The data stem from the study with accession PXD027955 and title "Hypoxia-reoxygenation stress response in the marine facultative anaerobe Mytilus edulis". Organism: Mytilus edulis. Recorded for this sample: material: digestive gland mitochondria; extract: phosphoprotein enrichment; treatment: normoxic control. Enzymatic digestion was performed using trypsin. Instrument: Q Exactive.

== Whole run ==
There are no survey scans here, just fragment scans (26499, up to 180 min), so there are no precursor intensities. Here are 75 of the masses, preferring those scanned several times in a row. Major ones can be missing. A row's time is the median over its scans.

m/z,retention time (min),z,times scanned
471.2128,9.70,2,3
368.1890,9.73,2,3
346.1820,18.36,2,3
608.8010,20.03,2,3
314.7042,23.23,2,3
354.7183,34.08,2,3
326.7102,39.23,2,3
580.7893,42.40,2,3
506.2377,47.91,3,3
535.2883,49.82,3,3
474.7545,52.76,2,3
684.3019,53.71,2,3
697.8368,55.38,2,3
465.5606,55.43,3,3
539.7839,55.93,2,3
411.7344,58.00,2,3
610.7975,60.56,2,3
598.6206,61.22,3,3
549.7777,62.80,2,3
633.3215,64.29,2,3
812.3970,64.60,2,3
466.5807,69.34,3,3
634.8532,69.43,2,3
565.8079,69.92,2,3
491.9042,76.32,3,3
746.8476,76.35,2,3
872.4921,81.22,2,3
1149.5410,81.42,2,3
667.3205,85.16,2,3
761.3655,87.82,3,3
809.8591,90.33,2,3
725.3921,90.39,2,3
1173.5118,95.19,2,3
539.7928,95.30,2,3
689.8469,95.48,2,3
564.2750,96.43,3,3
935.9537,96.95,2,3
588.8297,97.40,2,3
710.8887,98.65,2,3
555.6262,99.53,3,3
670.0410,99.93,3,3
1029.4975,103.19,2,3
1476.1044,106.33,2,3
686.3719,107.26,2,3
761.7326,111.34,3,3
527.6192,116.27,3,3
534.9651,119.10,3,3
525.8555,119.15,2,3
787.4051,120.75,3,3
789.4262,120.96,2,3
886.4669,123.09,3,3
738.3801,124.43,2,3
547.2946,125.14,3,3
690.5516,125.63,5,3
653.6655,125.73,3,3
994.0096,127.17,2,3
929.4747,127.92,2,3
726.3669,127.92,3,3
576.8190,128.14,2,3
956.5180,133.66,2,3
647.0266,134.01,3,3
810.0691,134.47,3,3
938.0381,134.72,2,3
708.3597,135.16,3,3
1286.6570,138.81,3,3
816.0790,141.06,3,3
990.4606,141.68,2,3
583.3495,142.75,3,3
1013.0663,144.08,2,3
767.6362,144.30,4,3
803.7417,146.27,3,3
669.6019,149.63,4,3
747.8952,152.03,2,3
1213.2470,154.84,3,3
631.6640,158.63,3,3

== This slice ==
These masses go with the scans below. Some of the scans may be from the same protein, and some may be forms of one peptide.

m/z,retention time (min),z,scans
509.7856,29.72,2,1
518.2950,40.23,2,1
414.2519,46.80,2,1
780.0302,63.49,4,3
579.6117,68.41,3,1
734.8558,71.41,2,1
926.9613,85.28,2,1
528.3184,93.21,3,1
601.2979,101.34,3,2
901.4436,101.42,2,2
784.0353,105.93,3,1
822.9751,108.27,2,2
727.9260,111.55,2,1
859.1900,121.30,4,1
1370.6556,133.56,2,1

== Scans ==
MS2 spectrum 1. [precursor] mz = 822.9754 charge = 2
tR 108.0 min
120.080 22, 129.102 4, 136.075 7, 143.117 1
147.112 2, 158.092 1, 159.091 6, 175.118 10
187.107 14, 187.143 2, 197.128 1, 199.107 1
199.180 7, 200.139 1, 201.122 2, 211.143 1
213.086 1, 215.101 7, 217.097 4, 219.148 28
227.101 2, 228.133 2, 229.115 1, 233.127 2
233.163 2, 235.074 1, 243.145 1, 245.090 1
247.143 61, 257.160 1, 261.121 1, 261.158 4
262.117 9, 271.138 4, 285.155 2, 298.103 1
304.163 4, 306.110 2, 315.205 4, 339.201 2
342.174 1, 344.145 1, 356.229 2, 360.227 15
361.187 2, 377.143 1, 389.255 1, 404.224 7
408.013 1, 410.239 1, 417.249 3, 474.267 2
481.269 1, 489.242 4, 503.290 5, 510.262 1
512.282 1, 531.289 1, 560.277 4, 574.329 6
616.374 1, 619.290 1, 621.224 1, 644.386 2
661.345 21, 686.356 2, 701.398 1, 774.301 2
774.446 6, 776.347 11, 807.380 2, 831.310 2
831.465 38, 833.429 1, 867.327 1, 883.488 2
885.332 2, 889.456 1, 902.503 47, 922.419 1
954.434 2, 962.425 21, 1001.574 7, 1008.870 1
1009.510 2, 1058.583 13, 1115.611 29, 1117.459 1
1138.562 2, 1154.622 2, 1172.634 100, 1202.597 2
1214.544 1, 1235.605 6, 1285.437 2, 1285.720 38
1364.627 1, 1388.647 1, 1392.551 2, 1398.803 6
Annotation:
  1172.634 y14
  247.143 b2
  902.503 y10
  831.465 y9
  1285.720 y15
  1115.611 y13
  219.148 a2
  120.080 F immonium
  360.227 b3
  1058.583 y12
  175.118 y1
  1001.574 y11
  404.224 y4
  574.329 y6
  774.446 y8
  1398.803 y16
  503.290 y5
  261.158 internal FI
  271.138 internal GGGV
  233.163 internal FI-CO
  1154.622 y14-H2O
  285.155 internal IGGG
  228.133 internal IGG
  201.122 internal LS
  158.092 y1-NH3
First choice: VFIIGGGVAGLSAVGTAR
Probability correct: 0.99
Alternatives: none close
Source protein: proton-translocating NAD(P)(+) transhydrogenase (MEDL_67660, A0A8S3VMN0)

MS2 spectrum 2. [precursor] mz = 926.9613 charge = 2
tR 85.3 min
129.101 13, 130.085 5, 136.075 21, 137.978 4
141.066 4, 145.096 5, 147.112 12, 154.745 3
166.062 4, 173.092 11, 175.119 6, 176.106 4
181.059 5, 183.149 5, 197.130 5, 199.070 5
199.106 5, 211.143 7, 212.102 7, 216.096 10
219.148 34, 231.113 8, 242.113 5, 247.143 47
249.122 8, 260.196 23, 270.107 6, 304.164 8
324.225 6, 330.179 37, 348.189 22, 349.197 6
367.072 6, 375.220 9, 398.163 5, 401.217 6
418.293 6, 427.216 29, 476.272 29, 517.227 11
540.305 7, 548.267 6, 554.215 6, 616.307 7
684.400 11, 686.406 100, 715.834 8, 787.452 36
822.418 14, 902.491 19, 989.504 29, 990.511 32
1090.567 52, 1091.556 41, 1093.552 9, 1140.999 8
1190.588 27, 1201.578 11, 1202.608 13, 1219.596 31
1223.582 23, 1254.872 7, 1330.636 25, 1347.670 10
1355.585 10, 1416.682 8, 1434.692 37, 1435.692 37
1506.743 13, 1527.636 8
Annotation:
  686.406 y6
  1090.567 y10
  247.143 b2
  1434.692 y13
  1435.692 y13 isotope
  330.179 b3-H2O
  787.452 y7
  219.148 a2
  990.511 y9 isotope
  1219.596 y11
  476.272 y4
  989.504 y9
  427.216 internal DTPL
  1330.636 y12-NH3
  260.196 y2
  348.189 b3
  902.491 y8
  129.101 y1-H2O
  147.112 y1
  1201.578 y11-H2O
  173.092 internal TA
  1347.670 y12
  216.096 internal SQ
  375.220 y3
  1416.682 y13-H2O
  231.113 internal FT-H2O
  249.122 internal FT
  616.307 b6-H2O
  211.143 internal PL
  401.217 b4-H2O
  130.085 y1-NH3
  183.149 internal PL-CO
  199.106 internal TP
  145.096 internal TA-CO
First choice: VFTASQETSDTPLTDLK
Probability correct: 0.99
Alternatives: none close
Source protein: SIAE (MEDL_35696, A0A8S3SU68)

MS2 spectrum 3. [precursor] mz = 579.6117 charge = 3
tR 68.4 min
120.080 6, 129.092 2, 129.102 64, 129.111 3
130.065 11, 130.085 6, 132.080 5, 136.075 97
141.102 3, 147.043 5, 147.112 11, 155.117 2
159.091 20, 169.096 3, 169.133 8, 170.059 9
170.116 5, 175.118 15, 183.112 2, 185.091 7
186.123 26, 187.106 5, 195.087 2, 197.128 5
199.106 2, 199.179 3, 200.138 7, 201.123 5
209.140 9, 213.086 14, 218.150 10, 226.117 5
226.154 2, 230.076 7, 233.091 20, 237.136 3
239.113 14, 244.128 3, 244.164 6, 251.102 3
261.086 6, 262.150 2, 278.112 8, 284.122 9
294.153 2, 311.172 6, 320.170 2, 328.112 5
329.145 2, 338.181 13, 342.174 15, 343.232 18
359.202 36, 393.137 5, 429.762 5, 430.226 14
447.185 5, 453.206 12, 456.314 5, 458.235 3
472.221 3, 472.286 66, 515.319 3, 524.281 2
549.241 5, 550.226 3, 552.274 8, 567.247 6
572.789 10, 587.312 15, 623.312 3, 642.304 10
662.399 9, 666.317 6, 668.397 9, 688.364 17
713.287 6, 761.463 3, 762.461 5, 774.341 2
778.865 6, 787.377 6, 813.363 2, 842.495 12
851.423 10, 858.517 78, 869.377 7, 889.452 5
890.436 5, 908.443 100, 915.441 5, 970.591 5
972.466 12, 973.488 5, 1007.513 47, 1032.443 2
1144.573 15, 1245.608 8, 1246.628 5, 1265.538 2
Annotation:
  908.443 y8
  136.075 Y immonium
  472.286 y4
  1007.513 y9
  359.202 y3
  688.364 y6
  1144.573 y10
  342.174 y3-NH3
  175.118 y1
  587.312 y5
  239.113 internal TH
  338.181 internal VTH
  453.206 internal DVTH
  851.423 y7
  572.789 y10++
  1245.608 y11
  278.112 b2
  230.076 internal ND
  869.377 b8-NH3
  185.091 internal PS
  567.247 b10-NH3++
  261.086 b2-NH3
  778.865 y14-NH3++
  787.377 y14++
  713.287 b6-NH3
  890.436 y8-H2O
  201.123 internal VT
  393.137 b3
  623.312 y11++
  129.111 R immonium
  329.145 internal NDV
  262.150 y2
  1265.538 b11
  183.112 internal VT-H2O
  1032.443 b9-NH3
  320.170 internal VTH-H2O
  294.153 internal HVG
First choice: YNDVTHVGYTDLPSR
Probability correct: 0.99
Alternatives: none close
Source protein: proton-translocating NAD(P)(+) transhydrogenase (MEDL_67660, A0A8S3VMN0)

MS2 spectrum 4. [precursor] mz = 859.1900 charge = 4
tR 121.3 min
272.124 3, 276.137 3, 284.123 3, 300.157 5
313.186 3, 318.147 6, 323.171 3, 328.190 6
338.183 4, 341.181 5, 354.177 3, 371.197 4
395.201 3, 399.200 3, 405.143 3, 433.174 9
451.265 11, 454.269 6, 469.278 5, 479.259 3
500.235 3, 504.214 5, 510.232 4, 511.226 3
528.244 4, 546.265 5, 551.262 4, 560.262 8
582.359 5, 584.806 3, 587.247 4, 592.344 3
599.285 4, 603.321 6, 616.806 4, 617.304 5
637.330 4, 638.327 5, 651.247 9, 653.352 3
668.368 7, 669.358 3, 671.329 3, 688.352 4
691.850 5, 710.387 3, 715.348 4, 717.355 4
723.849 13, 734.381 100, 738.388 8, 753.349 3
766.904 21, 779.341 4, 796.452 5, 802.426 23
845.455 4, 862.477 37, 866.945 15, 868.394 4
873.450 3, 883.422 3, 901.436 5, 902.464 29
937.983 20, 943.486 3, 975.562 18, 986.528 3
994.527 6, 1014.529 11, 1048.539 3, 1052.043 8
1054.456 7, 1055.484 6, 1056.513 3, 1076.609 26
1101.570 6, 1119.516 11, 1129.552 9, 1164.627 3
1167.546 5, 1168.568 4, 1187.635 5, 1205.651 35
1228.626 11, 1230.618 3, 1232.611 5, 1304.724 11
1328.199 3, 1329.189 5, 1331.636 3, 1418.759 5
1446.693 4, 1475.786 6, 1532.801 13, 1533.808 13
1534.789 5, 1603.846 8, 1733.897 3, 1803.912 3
Annotation:
  734.381 y6
  862.477 y7
  1205.651 y10
  902.464 y17++
  1076.609 y9
  802.426 y15++
  766.904 y14++
  937.983 y18++
  975.562 y8
  866.945 y16++
  1533.808 y14 isotope
  723.849 b14++
  1532.801 y14
  451.265 y3
  1304.724 y11
  1119.516 b11
  433.174 b4
  651.247 b6
  1603.846 y15
  738.388 y13++
  560.262 b11++
  1052.043 y20++
  318.147 b3
  603.321 y10++
  994.527 y19++
  1101.570 y21++
  454.269 internal PGSVI
  1475.786 y13
  1418.759 y12
  300.157 internal DLA
  1187.635 y10-H2O
  617.304 b12++ isotope
  341.181 internal PGSV
  1232.611 b12
  504.214 b5
  616.806 b12++
  715.348 b7-CH4SO
  845.455 y7-NH3
  587.247 b6-CH4SO
  338.183 y2
  637.330 y5
  717.355 y6-NH3
  1446.693 b14
  551.262 b11-H2O++
  779.341 b7
  276.137 internal M[Oxidation]K
  1056.513 b22-H2O++
  1803.912 y17
  284.123 internal PGE
  1328.199 y26++
  272.124 internal AAE
First choice: AM[Oxidation]VDAM[Oxidation]KPGSVIVDLAAEAGGNVETIKPGELYR
Probability correct: 0.99
Alternatives: none close
Source protein: proton-translocating NAD(P)(+) transhydrogenase (MEDL_67660, A0A8S3VMN0)

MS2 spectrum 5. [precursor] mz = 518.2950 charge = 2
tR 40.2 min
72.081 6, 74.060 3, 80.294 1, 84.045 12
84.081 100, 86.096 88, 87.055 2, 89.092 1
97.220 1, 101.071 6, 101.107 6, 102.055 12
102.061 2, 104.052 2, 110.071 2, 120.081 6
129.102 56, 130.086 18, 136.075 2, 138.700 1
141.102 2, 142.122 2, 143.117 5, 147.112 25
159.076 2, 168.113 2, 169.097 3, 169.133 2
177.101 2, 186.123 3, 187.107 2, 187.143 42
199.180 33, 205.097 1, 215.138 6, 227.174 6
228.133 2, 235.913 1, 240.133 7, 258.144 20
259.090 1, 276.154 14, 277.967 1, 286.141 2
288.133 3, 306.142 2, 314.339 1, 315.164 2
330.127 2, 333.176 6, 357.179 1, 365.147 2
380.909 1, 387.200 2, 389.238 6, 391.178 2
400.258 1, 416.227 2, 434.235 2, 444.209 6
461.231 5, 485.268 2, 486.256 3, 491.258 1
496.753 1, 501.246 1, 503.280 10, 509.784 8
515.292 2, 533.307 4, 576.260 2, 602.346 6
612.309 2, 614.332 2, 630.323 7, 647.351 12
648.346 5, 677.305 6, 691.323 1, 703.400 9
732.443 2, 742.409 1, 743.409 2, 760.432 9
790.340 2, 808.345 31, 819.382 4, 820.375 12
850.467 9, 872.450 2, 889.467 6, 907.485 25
Annotation:
  84.081 K-NH3 immonium
  86.096 L/I immonium
  129.102 y1-H2O
  147.112 y1
  907.485 y8
  258.144 y2-H2O
  130.086 y1-NH3
  276.154 y2
  84.045 E-H2O immonium
  647.351 b6
  102.055 E immonium
  503.280 y4
  850.467 y7
  703.400 y6
  760.432 b7
  509.784 precursor-NH3++
  630.323 b6-NH3
  72.081 V immonium
  120.081 F immonium
  101.107 a1
  389.238 y3
  602.346 y5
  889.467 b8
  533.307 b5
  74.060 T immonium
  486.256 y4-NH3
  288.133 internal GFT-H2O
  169.097 b2-NH3
  186.123 b2
  416.227 b4-H2O
  872.450 b8-NH3
  306.142 internal GFT
  177.101 internal GF-CO
  732.443 a7
  315.164 internal TVN
  228.133 internal NI
  515.292 b5-H2O
  434.235 b4
  743.409 b7-NH3
  485.268 y4-H2O
  168.113 b2-H2O
  87.055 N immonium
  205.097 internal GF
First choice: KGFTVNIEK
Probability correct: 0.99
Alternatives: none close
Source protein: proton-translocating NAD(P)(+) transhydrogenase (MEDL_67660, A0A8S3VMN0)

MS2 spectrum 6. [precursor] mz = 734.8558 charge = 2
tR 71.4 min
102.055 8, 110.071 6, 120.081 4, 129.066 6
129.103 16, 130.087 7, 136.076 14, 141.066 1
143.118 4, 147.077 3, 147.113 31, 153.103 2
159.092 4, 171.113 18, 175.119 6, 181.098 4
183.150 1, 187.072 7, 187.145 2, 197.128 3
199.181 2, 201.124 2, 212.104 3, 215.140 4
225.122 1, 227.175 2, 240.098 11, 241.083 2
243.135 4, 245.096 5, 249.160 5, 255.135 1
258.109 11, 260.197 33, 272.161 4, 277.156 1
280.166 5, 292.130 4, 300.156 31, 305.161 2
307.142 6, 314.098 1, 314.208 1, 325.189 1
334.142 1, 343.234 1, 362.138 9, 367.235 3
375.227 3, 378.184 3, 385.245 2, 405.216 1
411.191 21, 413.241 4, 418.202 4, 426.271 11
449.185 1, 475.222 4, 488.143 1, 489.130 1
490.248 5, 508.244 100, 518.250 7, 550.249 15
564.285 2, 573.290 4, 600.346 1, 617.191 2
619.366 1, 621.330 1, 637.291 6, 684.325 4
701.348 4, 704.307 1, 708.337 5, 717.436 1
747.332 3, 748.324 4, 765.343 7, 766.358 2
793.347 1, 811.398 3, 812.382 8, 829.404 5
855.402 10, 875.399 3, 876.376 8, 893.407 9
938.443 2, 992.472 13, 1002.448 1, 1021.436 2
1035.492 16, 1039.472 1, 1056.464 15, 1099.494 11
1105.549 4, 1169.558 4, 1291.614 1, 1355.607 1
Annotation:
  260.197 y2
  300.156 b3
  147.113 y1
  171.113 b2
  129.103 y1-H2O
  1056.464 y8
  136.076 Y immonium
  992.472 y8-CH4SO
  893.407 y7
  102.055 E immonium
  876.376 y7-NH3
  130.087 y1-NH3
  765.343 y6
  637.291 y5
  490.248 y4
  829.404 y7-CH4SO
  1105.549 y9-CH4SO
  748.324 y6-NH3
  573.290 y5-CH4SO
  701.348 y6-CH4SO
  143.118 a2
  272.161 a3
  1169.558 y9
  413.241 b4
  375.227 y3
  747.332 y6-H2O
  875.399 y7-H2O
  385.245 a4
  153.103 b2-H2O
  1291.614 y11-CH4SO
  1355.607 y11
  405.216 internal LYQ
First choice: LGELYQQM[Oxidation]DDLK
Probability correct: 0.99
Alternatives: none close
Source protein: Succinate dehydrogenase [ubiquinone] flavoprotein subunit, mitochondrial (MEDL_41764, A0A8S3TEG9)

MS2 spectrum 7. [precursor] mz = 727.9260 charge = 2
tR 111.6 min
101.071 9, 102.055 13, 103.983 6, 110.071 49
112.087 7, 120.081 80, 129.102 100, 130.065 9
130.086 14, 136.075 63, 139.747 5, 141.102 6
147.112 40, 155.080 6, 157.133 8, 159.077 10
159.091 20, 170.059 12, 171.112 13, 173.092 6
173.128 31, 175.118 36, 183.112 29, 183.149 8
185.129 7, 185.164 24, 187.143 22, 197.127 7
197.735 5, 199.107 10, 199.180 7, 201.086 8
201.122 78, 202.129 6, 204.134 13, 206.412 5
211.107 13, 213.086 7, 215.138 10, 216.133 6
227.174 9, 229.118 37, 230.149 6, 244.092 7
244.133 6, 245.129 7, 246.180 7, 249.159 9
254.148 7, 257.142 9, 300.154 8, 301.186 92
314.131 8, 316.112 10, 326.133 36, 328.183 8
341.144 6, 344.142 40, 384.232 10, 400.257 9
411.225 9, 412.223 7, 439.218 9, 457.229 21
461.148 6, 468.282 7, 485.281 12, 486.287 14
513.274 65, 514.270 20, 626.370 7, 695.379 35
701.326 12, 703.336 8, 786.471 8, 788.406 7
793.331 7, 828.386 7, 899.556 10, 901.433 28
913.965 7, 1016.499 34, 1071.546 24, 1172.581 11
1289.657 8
Annotation:
  129.102 y1-H2O
  301.186 y3
  201.122 a2
  344.142 b3
  147.112 y1
  229.118 b2
  326.133 b3-H2O
  457.229 b4
  130.086 y1-NH3
  102.055 a1
  204.134 y2
  211.107 b2-H2O
  899.556 y9
  400.257 y4
  439.218 b4-H2O
  786.471 y8
  254.148 internal VPG
First choice: EVDIVITTALVPGK
Probability correct: 0.99
Alternatives: none close
Source protein: proton-translocating NAD(P)(+) transhydrogenase (MEDL_67660, A0A8S3VMN0)

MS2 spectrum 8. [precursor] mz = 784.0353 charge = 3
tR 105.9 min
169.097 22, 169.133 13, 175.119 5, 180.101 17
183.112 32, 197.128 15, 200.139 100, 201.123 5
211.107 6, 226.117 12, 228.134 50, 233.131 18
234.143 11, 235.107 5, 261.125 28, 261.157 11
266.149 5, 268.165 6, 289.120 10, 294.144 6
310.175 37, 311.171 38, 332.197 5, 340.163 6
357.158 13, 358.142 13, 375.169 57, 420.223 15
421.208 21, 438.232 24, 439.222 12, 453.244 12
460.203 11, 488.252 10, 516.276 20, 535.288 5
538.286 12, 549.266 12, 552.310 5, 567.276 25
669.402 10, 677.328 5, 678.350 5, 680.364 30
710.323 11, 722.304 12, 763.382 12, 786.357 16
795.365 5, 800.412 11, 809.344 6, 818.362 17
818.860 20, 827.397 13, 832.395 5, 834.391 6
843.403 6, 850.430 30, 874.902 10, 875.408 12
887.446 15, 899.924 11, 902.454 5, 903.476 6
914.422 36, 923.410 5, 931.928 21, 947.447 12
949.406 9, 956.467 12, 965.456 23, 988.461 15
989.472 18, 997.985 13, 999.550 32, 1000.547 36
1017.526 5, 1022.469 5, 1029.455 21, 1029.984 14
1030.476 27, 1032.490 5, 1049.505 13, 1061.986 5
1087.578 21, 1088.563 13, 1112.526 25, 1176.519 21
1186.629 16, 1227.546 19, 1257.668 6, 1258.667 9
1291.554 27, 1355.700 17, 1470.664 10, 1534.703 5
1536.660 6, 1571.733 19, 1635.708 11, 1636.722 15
Annotation: -
First choice: not identified

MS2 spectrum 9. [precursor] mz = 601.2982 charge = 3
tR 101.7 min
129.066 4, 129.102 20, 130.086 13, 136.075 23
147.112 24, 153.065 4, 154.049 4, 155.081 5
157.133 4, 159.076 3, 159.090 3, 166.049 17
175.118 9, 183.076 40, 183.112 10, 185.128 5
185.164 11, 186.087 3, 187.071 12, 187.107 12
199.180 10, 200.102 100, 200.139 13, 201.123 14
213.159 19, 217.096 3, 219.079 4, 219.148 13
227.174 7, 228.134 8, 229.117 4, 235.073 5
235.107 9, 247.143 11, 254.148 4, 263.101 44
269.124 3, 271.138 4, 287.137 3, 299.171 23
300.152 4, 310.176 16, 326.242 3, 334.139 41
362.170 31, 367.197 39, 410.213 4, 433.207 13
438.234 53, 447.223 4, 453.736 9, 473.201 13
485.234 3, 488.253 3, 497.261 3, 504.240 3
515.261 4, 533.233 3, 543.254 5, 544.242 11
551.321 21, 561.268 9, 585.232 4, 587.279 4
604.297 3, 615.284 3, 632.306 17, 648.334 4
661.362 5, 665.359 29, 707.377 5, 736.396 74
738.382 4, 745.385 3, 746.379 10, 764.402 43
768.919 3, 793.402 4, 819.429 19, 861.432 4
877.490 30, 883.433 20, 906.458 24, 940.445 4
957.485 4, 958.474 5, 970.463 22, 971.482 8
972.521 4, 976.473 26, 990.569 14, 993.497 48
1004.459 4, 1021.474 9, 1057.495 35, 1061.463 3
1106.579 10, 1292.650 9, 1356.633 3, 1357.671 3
Annotation:
  200.102 b2
  736.396 y7
  438.234 y4
  993.497 y10-CH4SO
  263.101 internal FD
  334.139 internal FDA
  183.076 b2-NH3
  367.197 y3
  1057.495 y10
  362.170 internal VFD
  665.359 y6
  147.112 y1
  136.075 Y immonium
  299.171 b3
  970.463 y9
  551.321 y5
  883.433 y8
  129.102 y1-H2O
  819.429 y8-CH4SO
  632.306 b6
  310.176 y2
  201.123 internal LS
  200.139 internal QV-CO
  130.086 y1-NH3
  219.148 internal VF-CO
  433.207 internal VFDA
  187.071 internal DA
  247.143 internal VF
  544.242 b5-NH3
  183.112 internal LS-H2O
  1106.579 y11-CH4SO
  235.107 internal FD-CO
  561.268 b5
  1292.650 y13-CH4SO
  228.134 internal QV
  235.073 internal SM[Oxidation]
  543.254 b5-H2O
  185.128 internal AL
  129.066 internal AG
  157.133 internal AL-CO
  447.223 internal FDAL
  300.152 internal DAL
  219.079 internal M[Oxidation]A
  648.334 y6-NH3
  1356.633 y13
  186.087 internal AN
  159.076 internal DA-CO
  745.385 b7
First choice: AQVFDALSSM[Oxidation]ANIAGYK
Probability correct: 0.99
Alternatives: none close
Source protein: proton-translocating NAD(P)(+) transhydrogenase (MEDL_67660, A0A8S3VMN0)

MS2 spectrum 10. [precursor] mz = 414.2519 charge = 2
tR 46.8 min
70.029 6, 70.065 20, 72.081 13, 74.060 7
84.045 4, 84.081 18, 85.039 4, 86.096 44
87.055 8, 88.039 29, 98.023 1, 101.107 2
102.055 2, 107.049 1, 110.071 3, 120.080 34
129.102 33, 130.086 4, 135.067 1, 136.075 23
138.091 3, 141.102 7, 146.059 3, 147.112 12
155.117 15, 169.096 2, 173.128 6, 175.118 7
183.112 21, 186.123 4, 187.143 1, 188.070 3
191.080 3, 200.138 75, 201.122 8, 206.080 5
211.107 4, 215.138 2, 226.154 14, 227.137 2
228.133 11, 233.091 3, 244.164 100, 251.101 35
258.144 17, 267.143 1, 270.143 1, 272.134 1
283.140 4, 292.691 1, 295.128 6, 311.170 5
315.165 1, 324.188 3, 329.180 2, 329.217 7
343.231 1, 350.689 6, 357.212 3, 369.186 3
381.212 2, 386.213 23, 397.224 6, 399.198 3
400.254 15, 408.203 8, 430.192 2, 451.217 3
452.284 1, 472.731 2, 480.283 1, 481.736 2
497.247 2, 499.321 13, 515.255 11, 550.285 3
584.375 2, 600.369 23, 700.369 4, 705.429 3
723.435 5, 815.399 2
Annotation:
  244.164 y2
  200.138 a2
  86.096 L/I immonium
  129.102 y1-H2O
  600.369 y6
  183.112 internal TV-H2O
  70.065 P immonium
  84.081 K-NH3 immonium
  258.144 internal TVG
  400.254 y4
  226.154 y2-H2O
  72.081 V immonium
  499.321 y5
  147.112 y1
  228.133 b2
  87.055 a1
  201.122 internal TV
  74.060 T immonium
  173.128 internal TV-CO
  311.170 b3-H2O
  130.086 y1-NH3
  211.107 b2-NH3
  357.212 internal TVGV
  101.107 K immonium
  215.138 internal LT
  329.180 b3
  227.137 y2-NH3
  343.231 y3
  187.143 internal LT-CO
First choice: NLTVGVPK
Probability correct: 0.99
Alternatives: none close
Source protein: proton-translocating NAD(P)(+) transhydrogenase (MEDL_67660, A0A8S3VMN0)

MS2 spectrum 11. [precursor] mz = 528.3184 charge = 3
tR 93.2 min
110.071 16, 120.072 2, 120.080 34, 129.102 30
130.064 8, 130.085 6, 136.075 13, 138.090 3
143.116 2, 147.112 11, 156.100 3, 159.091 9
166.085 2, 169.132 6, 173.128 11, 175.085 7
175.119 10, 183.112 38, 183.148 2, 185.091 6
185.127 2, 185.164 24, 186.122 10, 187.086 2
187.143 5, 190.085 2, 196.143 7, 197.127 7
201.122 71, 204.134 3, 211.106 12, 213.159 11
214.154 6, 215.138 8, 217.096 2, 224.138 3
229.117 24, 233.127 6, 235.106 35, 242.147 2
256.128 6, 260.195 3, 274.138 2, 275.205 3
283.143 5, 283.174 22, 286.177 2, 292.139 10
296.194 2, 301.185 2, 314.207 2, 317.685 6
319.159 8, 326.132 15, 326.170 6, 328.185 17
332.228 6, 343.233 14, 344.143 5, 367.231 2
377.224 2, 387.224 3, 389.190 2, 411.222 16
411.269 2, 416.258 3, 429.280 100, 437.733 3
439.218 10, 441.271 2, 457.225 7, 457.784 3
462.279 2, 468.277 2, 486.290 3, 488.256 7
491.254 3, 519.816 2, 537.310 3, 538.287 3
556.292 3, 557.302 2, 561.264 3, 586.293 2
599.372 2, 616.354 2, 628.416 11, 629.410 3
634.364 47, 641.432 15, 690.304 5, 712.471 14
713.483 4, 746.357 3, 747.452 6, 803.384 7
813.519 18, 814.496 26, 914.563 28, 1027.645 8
Against scan 7, this peptide measures about 128.10 Da heavier. The peaks in common include that scan's b2, b3, b4 and y1. Moved by the same mass: that scan's y2 to 332.228 (y3 here), y3 to 429.280 (y4 here), y8 to 914.563 (y9 here), y9 to 1027.645 (y10 here).
Annotation:
  429.280 y4
  201.122 a2
  129.102 y1-H2O
  914.563 y9
  229.117 b2
  283.174 internal PGK
  813.519 y8
  328.185 internal VDI
  326.132 b3-H2O
  641.432 y6
  712.471 y7
  211.106 b2-H2O
  147.112 y1
  439.218 b4-H2O
  1027.645 y10
  457.225 b4
  256.128 internal TTA-H2O
  130.085 y1-NH3
  332.228 y3
  344.143 b3
  538.287 b5-H2O
  387.224 internal ITTA
  556.292 b5
  275.205 y2
  457.784 y9++
  314.207 internal VIT
  296.194 internal VIT-H2O
  411.269 y4-H2O
  441.271 internal DIVI
  274.138 internal TTA
  367.231 internal LVPG
  286.177 internal TAL
First choice: EVDIVITTALVPGKK
Probability correct: 0.99
Alternatives: none close
Source protein: proton-translocating NAD(P)(+) transhydrogenase (MEDL_67660, A0A8S3VMN0)

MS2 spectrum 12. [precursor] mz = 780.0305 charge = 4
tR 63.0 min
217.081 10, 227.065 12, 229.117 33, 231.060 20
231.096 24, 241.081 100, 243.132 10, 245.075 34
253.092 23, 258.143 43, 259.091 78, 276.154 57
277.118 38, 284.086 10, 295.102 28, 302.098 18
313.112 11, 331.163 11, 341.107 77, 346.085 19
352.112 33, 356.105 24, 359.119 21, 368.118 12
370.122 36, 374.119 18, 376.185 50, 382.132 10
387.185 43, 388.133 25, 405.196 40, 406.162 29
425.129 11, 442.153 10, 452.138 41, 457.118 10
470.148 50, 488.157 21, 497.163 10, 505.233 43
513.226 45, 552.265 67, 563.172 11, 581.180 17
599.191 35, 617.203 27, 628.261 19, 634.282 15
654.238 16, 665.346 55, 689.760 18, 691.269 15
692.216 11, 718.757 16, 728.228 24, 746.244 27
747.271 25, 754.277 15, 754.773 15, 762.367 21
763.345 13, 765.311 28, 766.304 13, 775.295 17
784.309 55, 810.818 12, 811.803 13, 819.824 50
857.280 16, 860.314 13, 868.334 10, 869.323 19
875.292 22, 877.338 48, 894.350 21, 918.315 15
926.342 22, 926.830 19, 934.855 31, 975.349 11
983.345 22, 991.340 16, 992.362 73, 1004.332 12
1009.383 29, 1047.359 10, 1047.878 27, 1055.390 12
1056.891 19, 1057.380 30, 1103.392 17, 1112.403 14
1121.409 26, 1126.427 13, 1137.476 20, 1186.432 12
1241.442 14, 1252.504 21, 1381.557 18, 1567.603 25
Annotation: -
First choice: unknown

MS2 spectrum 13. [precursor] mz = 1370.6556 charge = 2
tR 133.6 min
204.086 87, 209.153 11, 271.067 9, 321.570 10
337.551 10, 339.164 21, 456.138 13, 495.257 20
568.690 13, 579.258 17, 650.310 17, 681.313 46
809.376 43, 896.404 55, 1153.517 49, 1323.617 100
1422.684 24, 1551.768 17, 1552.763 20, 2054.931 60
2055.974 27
Annotation:
  1323.617 y14
  2054.931 y21
  896.404 y10
  1153.517 y12
  681.313 y7
  809.376 y9
  1422.684 y15
  339.164 b3-H2O
  495.257 y5
First choice: EQVESLGGEFLEVGIQESGAGEGGYAK
Probability correct: 0.90
Alternatives: none close
Source protein: proton-translocating NAD(P)(+) transhydrogenase (MEDL_67660, A0A8S3VMN0)

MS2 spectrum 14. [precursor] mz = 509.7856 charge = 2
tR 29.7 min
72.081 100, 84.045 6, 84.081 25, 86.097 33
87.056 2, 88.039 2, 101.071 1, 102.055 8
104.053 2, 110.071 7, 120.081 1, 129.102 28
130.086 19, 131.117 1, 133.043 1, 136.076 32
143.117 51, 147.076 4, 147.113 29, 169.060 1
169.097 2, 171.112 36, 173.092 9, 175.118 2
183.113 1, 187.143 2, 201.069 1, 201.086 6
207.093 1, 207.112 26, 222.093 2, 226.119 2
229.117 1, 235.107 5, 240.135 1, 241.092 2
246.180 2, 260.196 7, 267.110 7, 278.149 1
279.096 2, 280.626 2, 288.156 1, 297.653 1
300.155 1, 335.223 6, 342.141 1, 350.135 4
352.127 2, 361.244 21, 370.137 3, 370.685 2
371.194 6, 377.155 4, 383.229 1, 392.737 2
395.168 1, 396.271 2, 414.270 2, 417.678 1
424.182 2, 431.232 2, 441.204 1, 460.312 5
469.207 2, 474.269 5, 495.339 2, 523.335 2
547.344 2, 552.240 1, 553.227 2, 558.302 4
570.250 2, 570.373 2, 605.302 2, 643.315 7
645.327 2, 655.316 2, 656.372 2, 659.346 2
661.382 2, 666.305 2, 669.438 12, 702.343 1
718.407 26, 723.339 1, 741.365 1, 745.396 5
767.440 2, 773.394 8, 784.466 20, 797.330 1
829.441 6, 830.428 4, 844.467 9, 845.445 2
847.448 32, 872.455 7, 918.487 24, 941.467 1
Annotation:
  72.081 V immonium
  136.076 Y immonium
  147.113 y1
  129.102 y1-H2O
  207.112 a2
  84.081 K-NH3 immonium
  784.466 y7
  130.086 y1-NH3
  669.438 y6
  844.467 a8
  773.394 b7
  872.455 b8
  335.223 y6++
  235.107 b2
  474.269 y8++
  745.396 a7
  350.135 b3
  88.039 D immonium
  246.180 y2
  414.270 y4
  767.440 y7-NH3
  605.302 b5
  570.373 y5
  392.737 y7++
First choice: AYDVRPAVK
Probability correct: 0.99
Alternatives: none close
Source protein: proton-translocating NAD(P)(+) transhydrogenase (MEDL_67660, A0A8S3VMN0)

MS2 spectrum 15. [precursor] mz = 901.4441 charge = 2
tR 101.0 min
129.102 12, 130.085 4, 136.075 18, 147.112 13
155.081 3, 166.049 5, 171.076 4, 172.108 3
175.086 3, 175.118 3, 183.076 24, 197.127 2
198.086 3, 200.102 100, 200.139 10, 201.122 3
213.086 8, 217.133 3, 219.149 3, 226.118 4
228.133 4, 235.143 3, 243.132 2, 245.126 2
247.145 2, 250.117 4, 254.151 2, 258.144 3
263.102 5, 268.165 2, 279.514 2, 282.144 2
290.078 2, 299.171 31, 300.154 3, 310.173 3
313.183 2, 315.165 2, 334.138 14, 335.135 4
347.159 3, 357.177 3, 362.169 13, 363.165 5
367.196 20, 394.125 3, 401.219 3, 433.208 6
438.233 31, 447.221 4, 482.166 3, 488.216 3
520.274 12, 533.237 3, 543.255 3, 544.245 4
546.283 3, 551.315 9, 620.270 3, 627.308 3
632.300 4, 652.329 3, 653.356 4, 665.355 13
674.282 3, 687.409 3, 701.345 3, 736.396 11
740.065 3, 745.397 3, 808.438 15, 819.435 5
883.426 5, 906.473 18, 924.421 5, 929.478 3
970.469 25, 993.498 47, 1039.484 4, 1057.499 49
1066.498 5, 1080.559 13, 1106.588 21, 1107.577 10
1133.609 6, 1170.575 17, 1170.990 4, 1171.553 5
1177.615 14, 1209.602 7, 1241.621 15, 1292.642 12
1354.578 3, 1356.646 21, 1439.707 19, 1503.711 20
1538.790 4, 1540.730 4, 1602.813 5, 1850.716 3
The same neutral mass as scan 9, at another charge. The peaks in common include scan 9's y4, y5, y6, y7, y8, y9, y10 and y13.
Annotation:
  200.102 b2
  1057.499 y10
  993.498 y10-CH4SO
  299.171 b3
  438.233 y4
  970.469 y9
  183.076 b2-NH3
  1106.588 y11-CH4SO
  1356.646 y13
  367.196 y3
  1503.711 y14
  1439.707 y14-CH4SO
  136.075 Y immonium
  1170.575 y11
  1241.621 y12
  334.138 internal FDA
  1177.615 y12-CH4SO
  362.169 internal VFD
  147.112 y1
  665.355 y6
  1292.642 y13-CH4SO
  129.102 y1-H2O
  736.396 y7
  200.139 internal QV-CO
  551.315 y5
  433.208 internal VFDA
  819.435 y8-CH4SO
  883.426 y8
  263.102 internal FD
  1066.498 b10
  228.133 internal QV
  1039.484 y10-H2O
  447.221 internal FDAL
  1538.790 y15-CH4SO
  544.245 b5-NH3
  130.085 y1-NH3
  632.300 b6
  543.255 b5-H2O
  745.397 b7
  310.173 y2
  219.149 internal VF-CO
  300.154 internal DAL
  172.108 a2
  201.122 internal LS
  282.144 b3-NH3
  247.145 internal VF
First choice: AQVFDALSSM[Oxidation]ANIAGYK
Probability correct: 0.99
Alternatives: none close
Source protein: proton-translocating NAD(P)(+) transhydrogenase (MEDL_67660, A0A8S3VMN0)

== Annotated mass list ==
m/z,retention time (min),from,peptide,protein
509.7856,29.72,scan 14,AYDVRPAVK,proton-translocating NAD(P)(+) transhydrogenase (A0A8S3VMN0)
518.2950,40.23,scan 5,KGFTVNIEK,proton-translocating NAD(P)(+) transhydrogenase (A0A8S3VMN0)
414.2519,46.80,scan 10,NLTVGVPK,proton-translocating NAD(P)(+) transhydrogenase (A0A8S3VMN0)
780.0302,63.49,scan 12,unlabelled,-
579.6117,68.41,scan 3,YNDVTHVGYTDLPSR,proton-translocating NAD(P)(+) transhydrogenase (A0A8S3VMN0)
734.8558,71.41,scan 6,LGELYQQM[Oxidation]DDLK,"Succinate dehydrogenase [ubiquinone] flavoprotein subunit, mitochondrial (A0A8S3TEG9)"
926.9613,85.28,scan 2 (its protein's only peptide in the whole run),VFTASQETSDTPLTDLK,SIAE (A0A8S3SU68) (rests on one peptide)
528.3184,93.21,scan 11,EVDIVITTALVPGKK,proton-translocating NAD(P)(+) transhydrogenase (A0A8S3VMN0)
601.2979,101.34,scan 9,AQVFDALSSM[Oxidation]ANIAGYK,proton-translocating NAD(P)(+) transhydrogenase (A0A8S3VMN0)
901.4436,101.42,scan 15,AQVFDALSSM[Oxidation]ANIAGYK,proton-translocating NAD(P)(+) transhydrogenase (A0A8S3VMN0)
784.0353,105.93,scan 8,unlabelled,-
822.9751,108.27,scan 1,VFIIGGGVAGLSAVGTAR,proton-translocating NAD(P)(+) transhydrogenase (A0A8S3VMN0)
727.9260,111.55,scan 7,EVDIVITTALVPGK,proton-translocating NAD(P)(+) transhydrogenase (A0A8S3VMN0)
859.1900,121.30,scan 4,AM[Oxidation]VDAM[Oxidation]KPGSVIVDLAAEAGGNVETIKPGELYR,proton-translocating NAD(P)(+) transhydrogenase (A0A8S3VMN0)
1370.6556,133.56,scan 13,EQVESLGGEFLEVGIQESGAGEGGYAK,proton-translocating NAD(P)(+) transhydrogenase (A0A8S3VMN0)

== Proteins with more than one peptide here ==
- Scans 1, 3, 4, 5, 7, 9, 10, 11, 13, 14 and 15: 10 peptides of proton-translocating NAD(P)(+) transhydrogenase (MEDL_67660, A0A8S3VMN0). These scans cover residues 51-58, 80-88, 175-191, 219-236, 244-279, 302-316 and 324-371 of its 665 residues.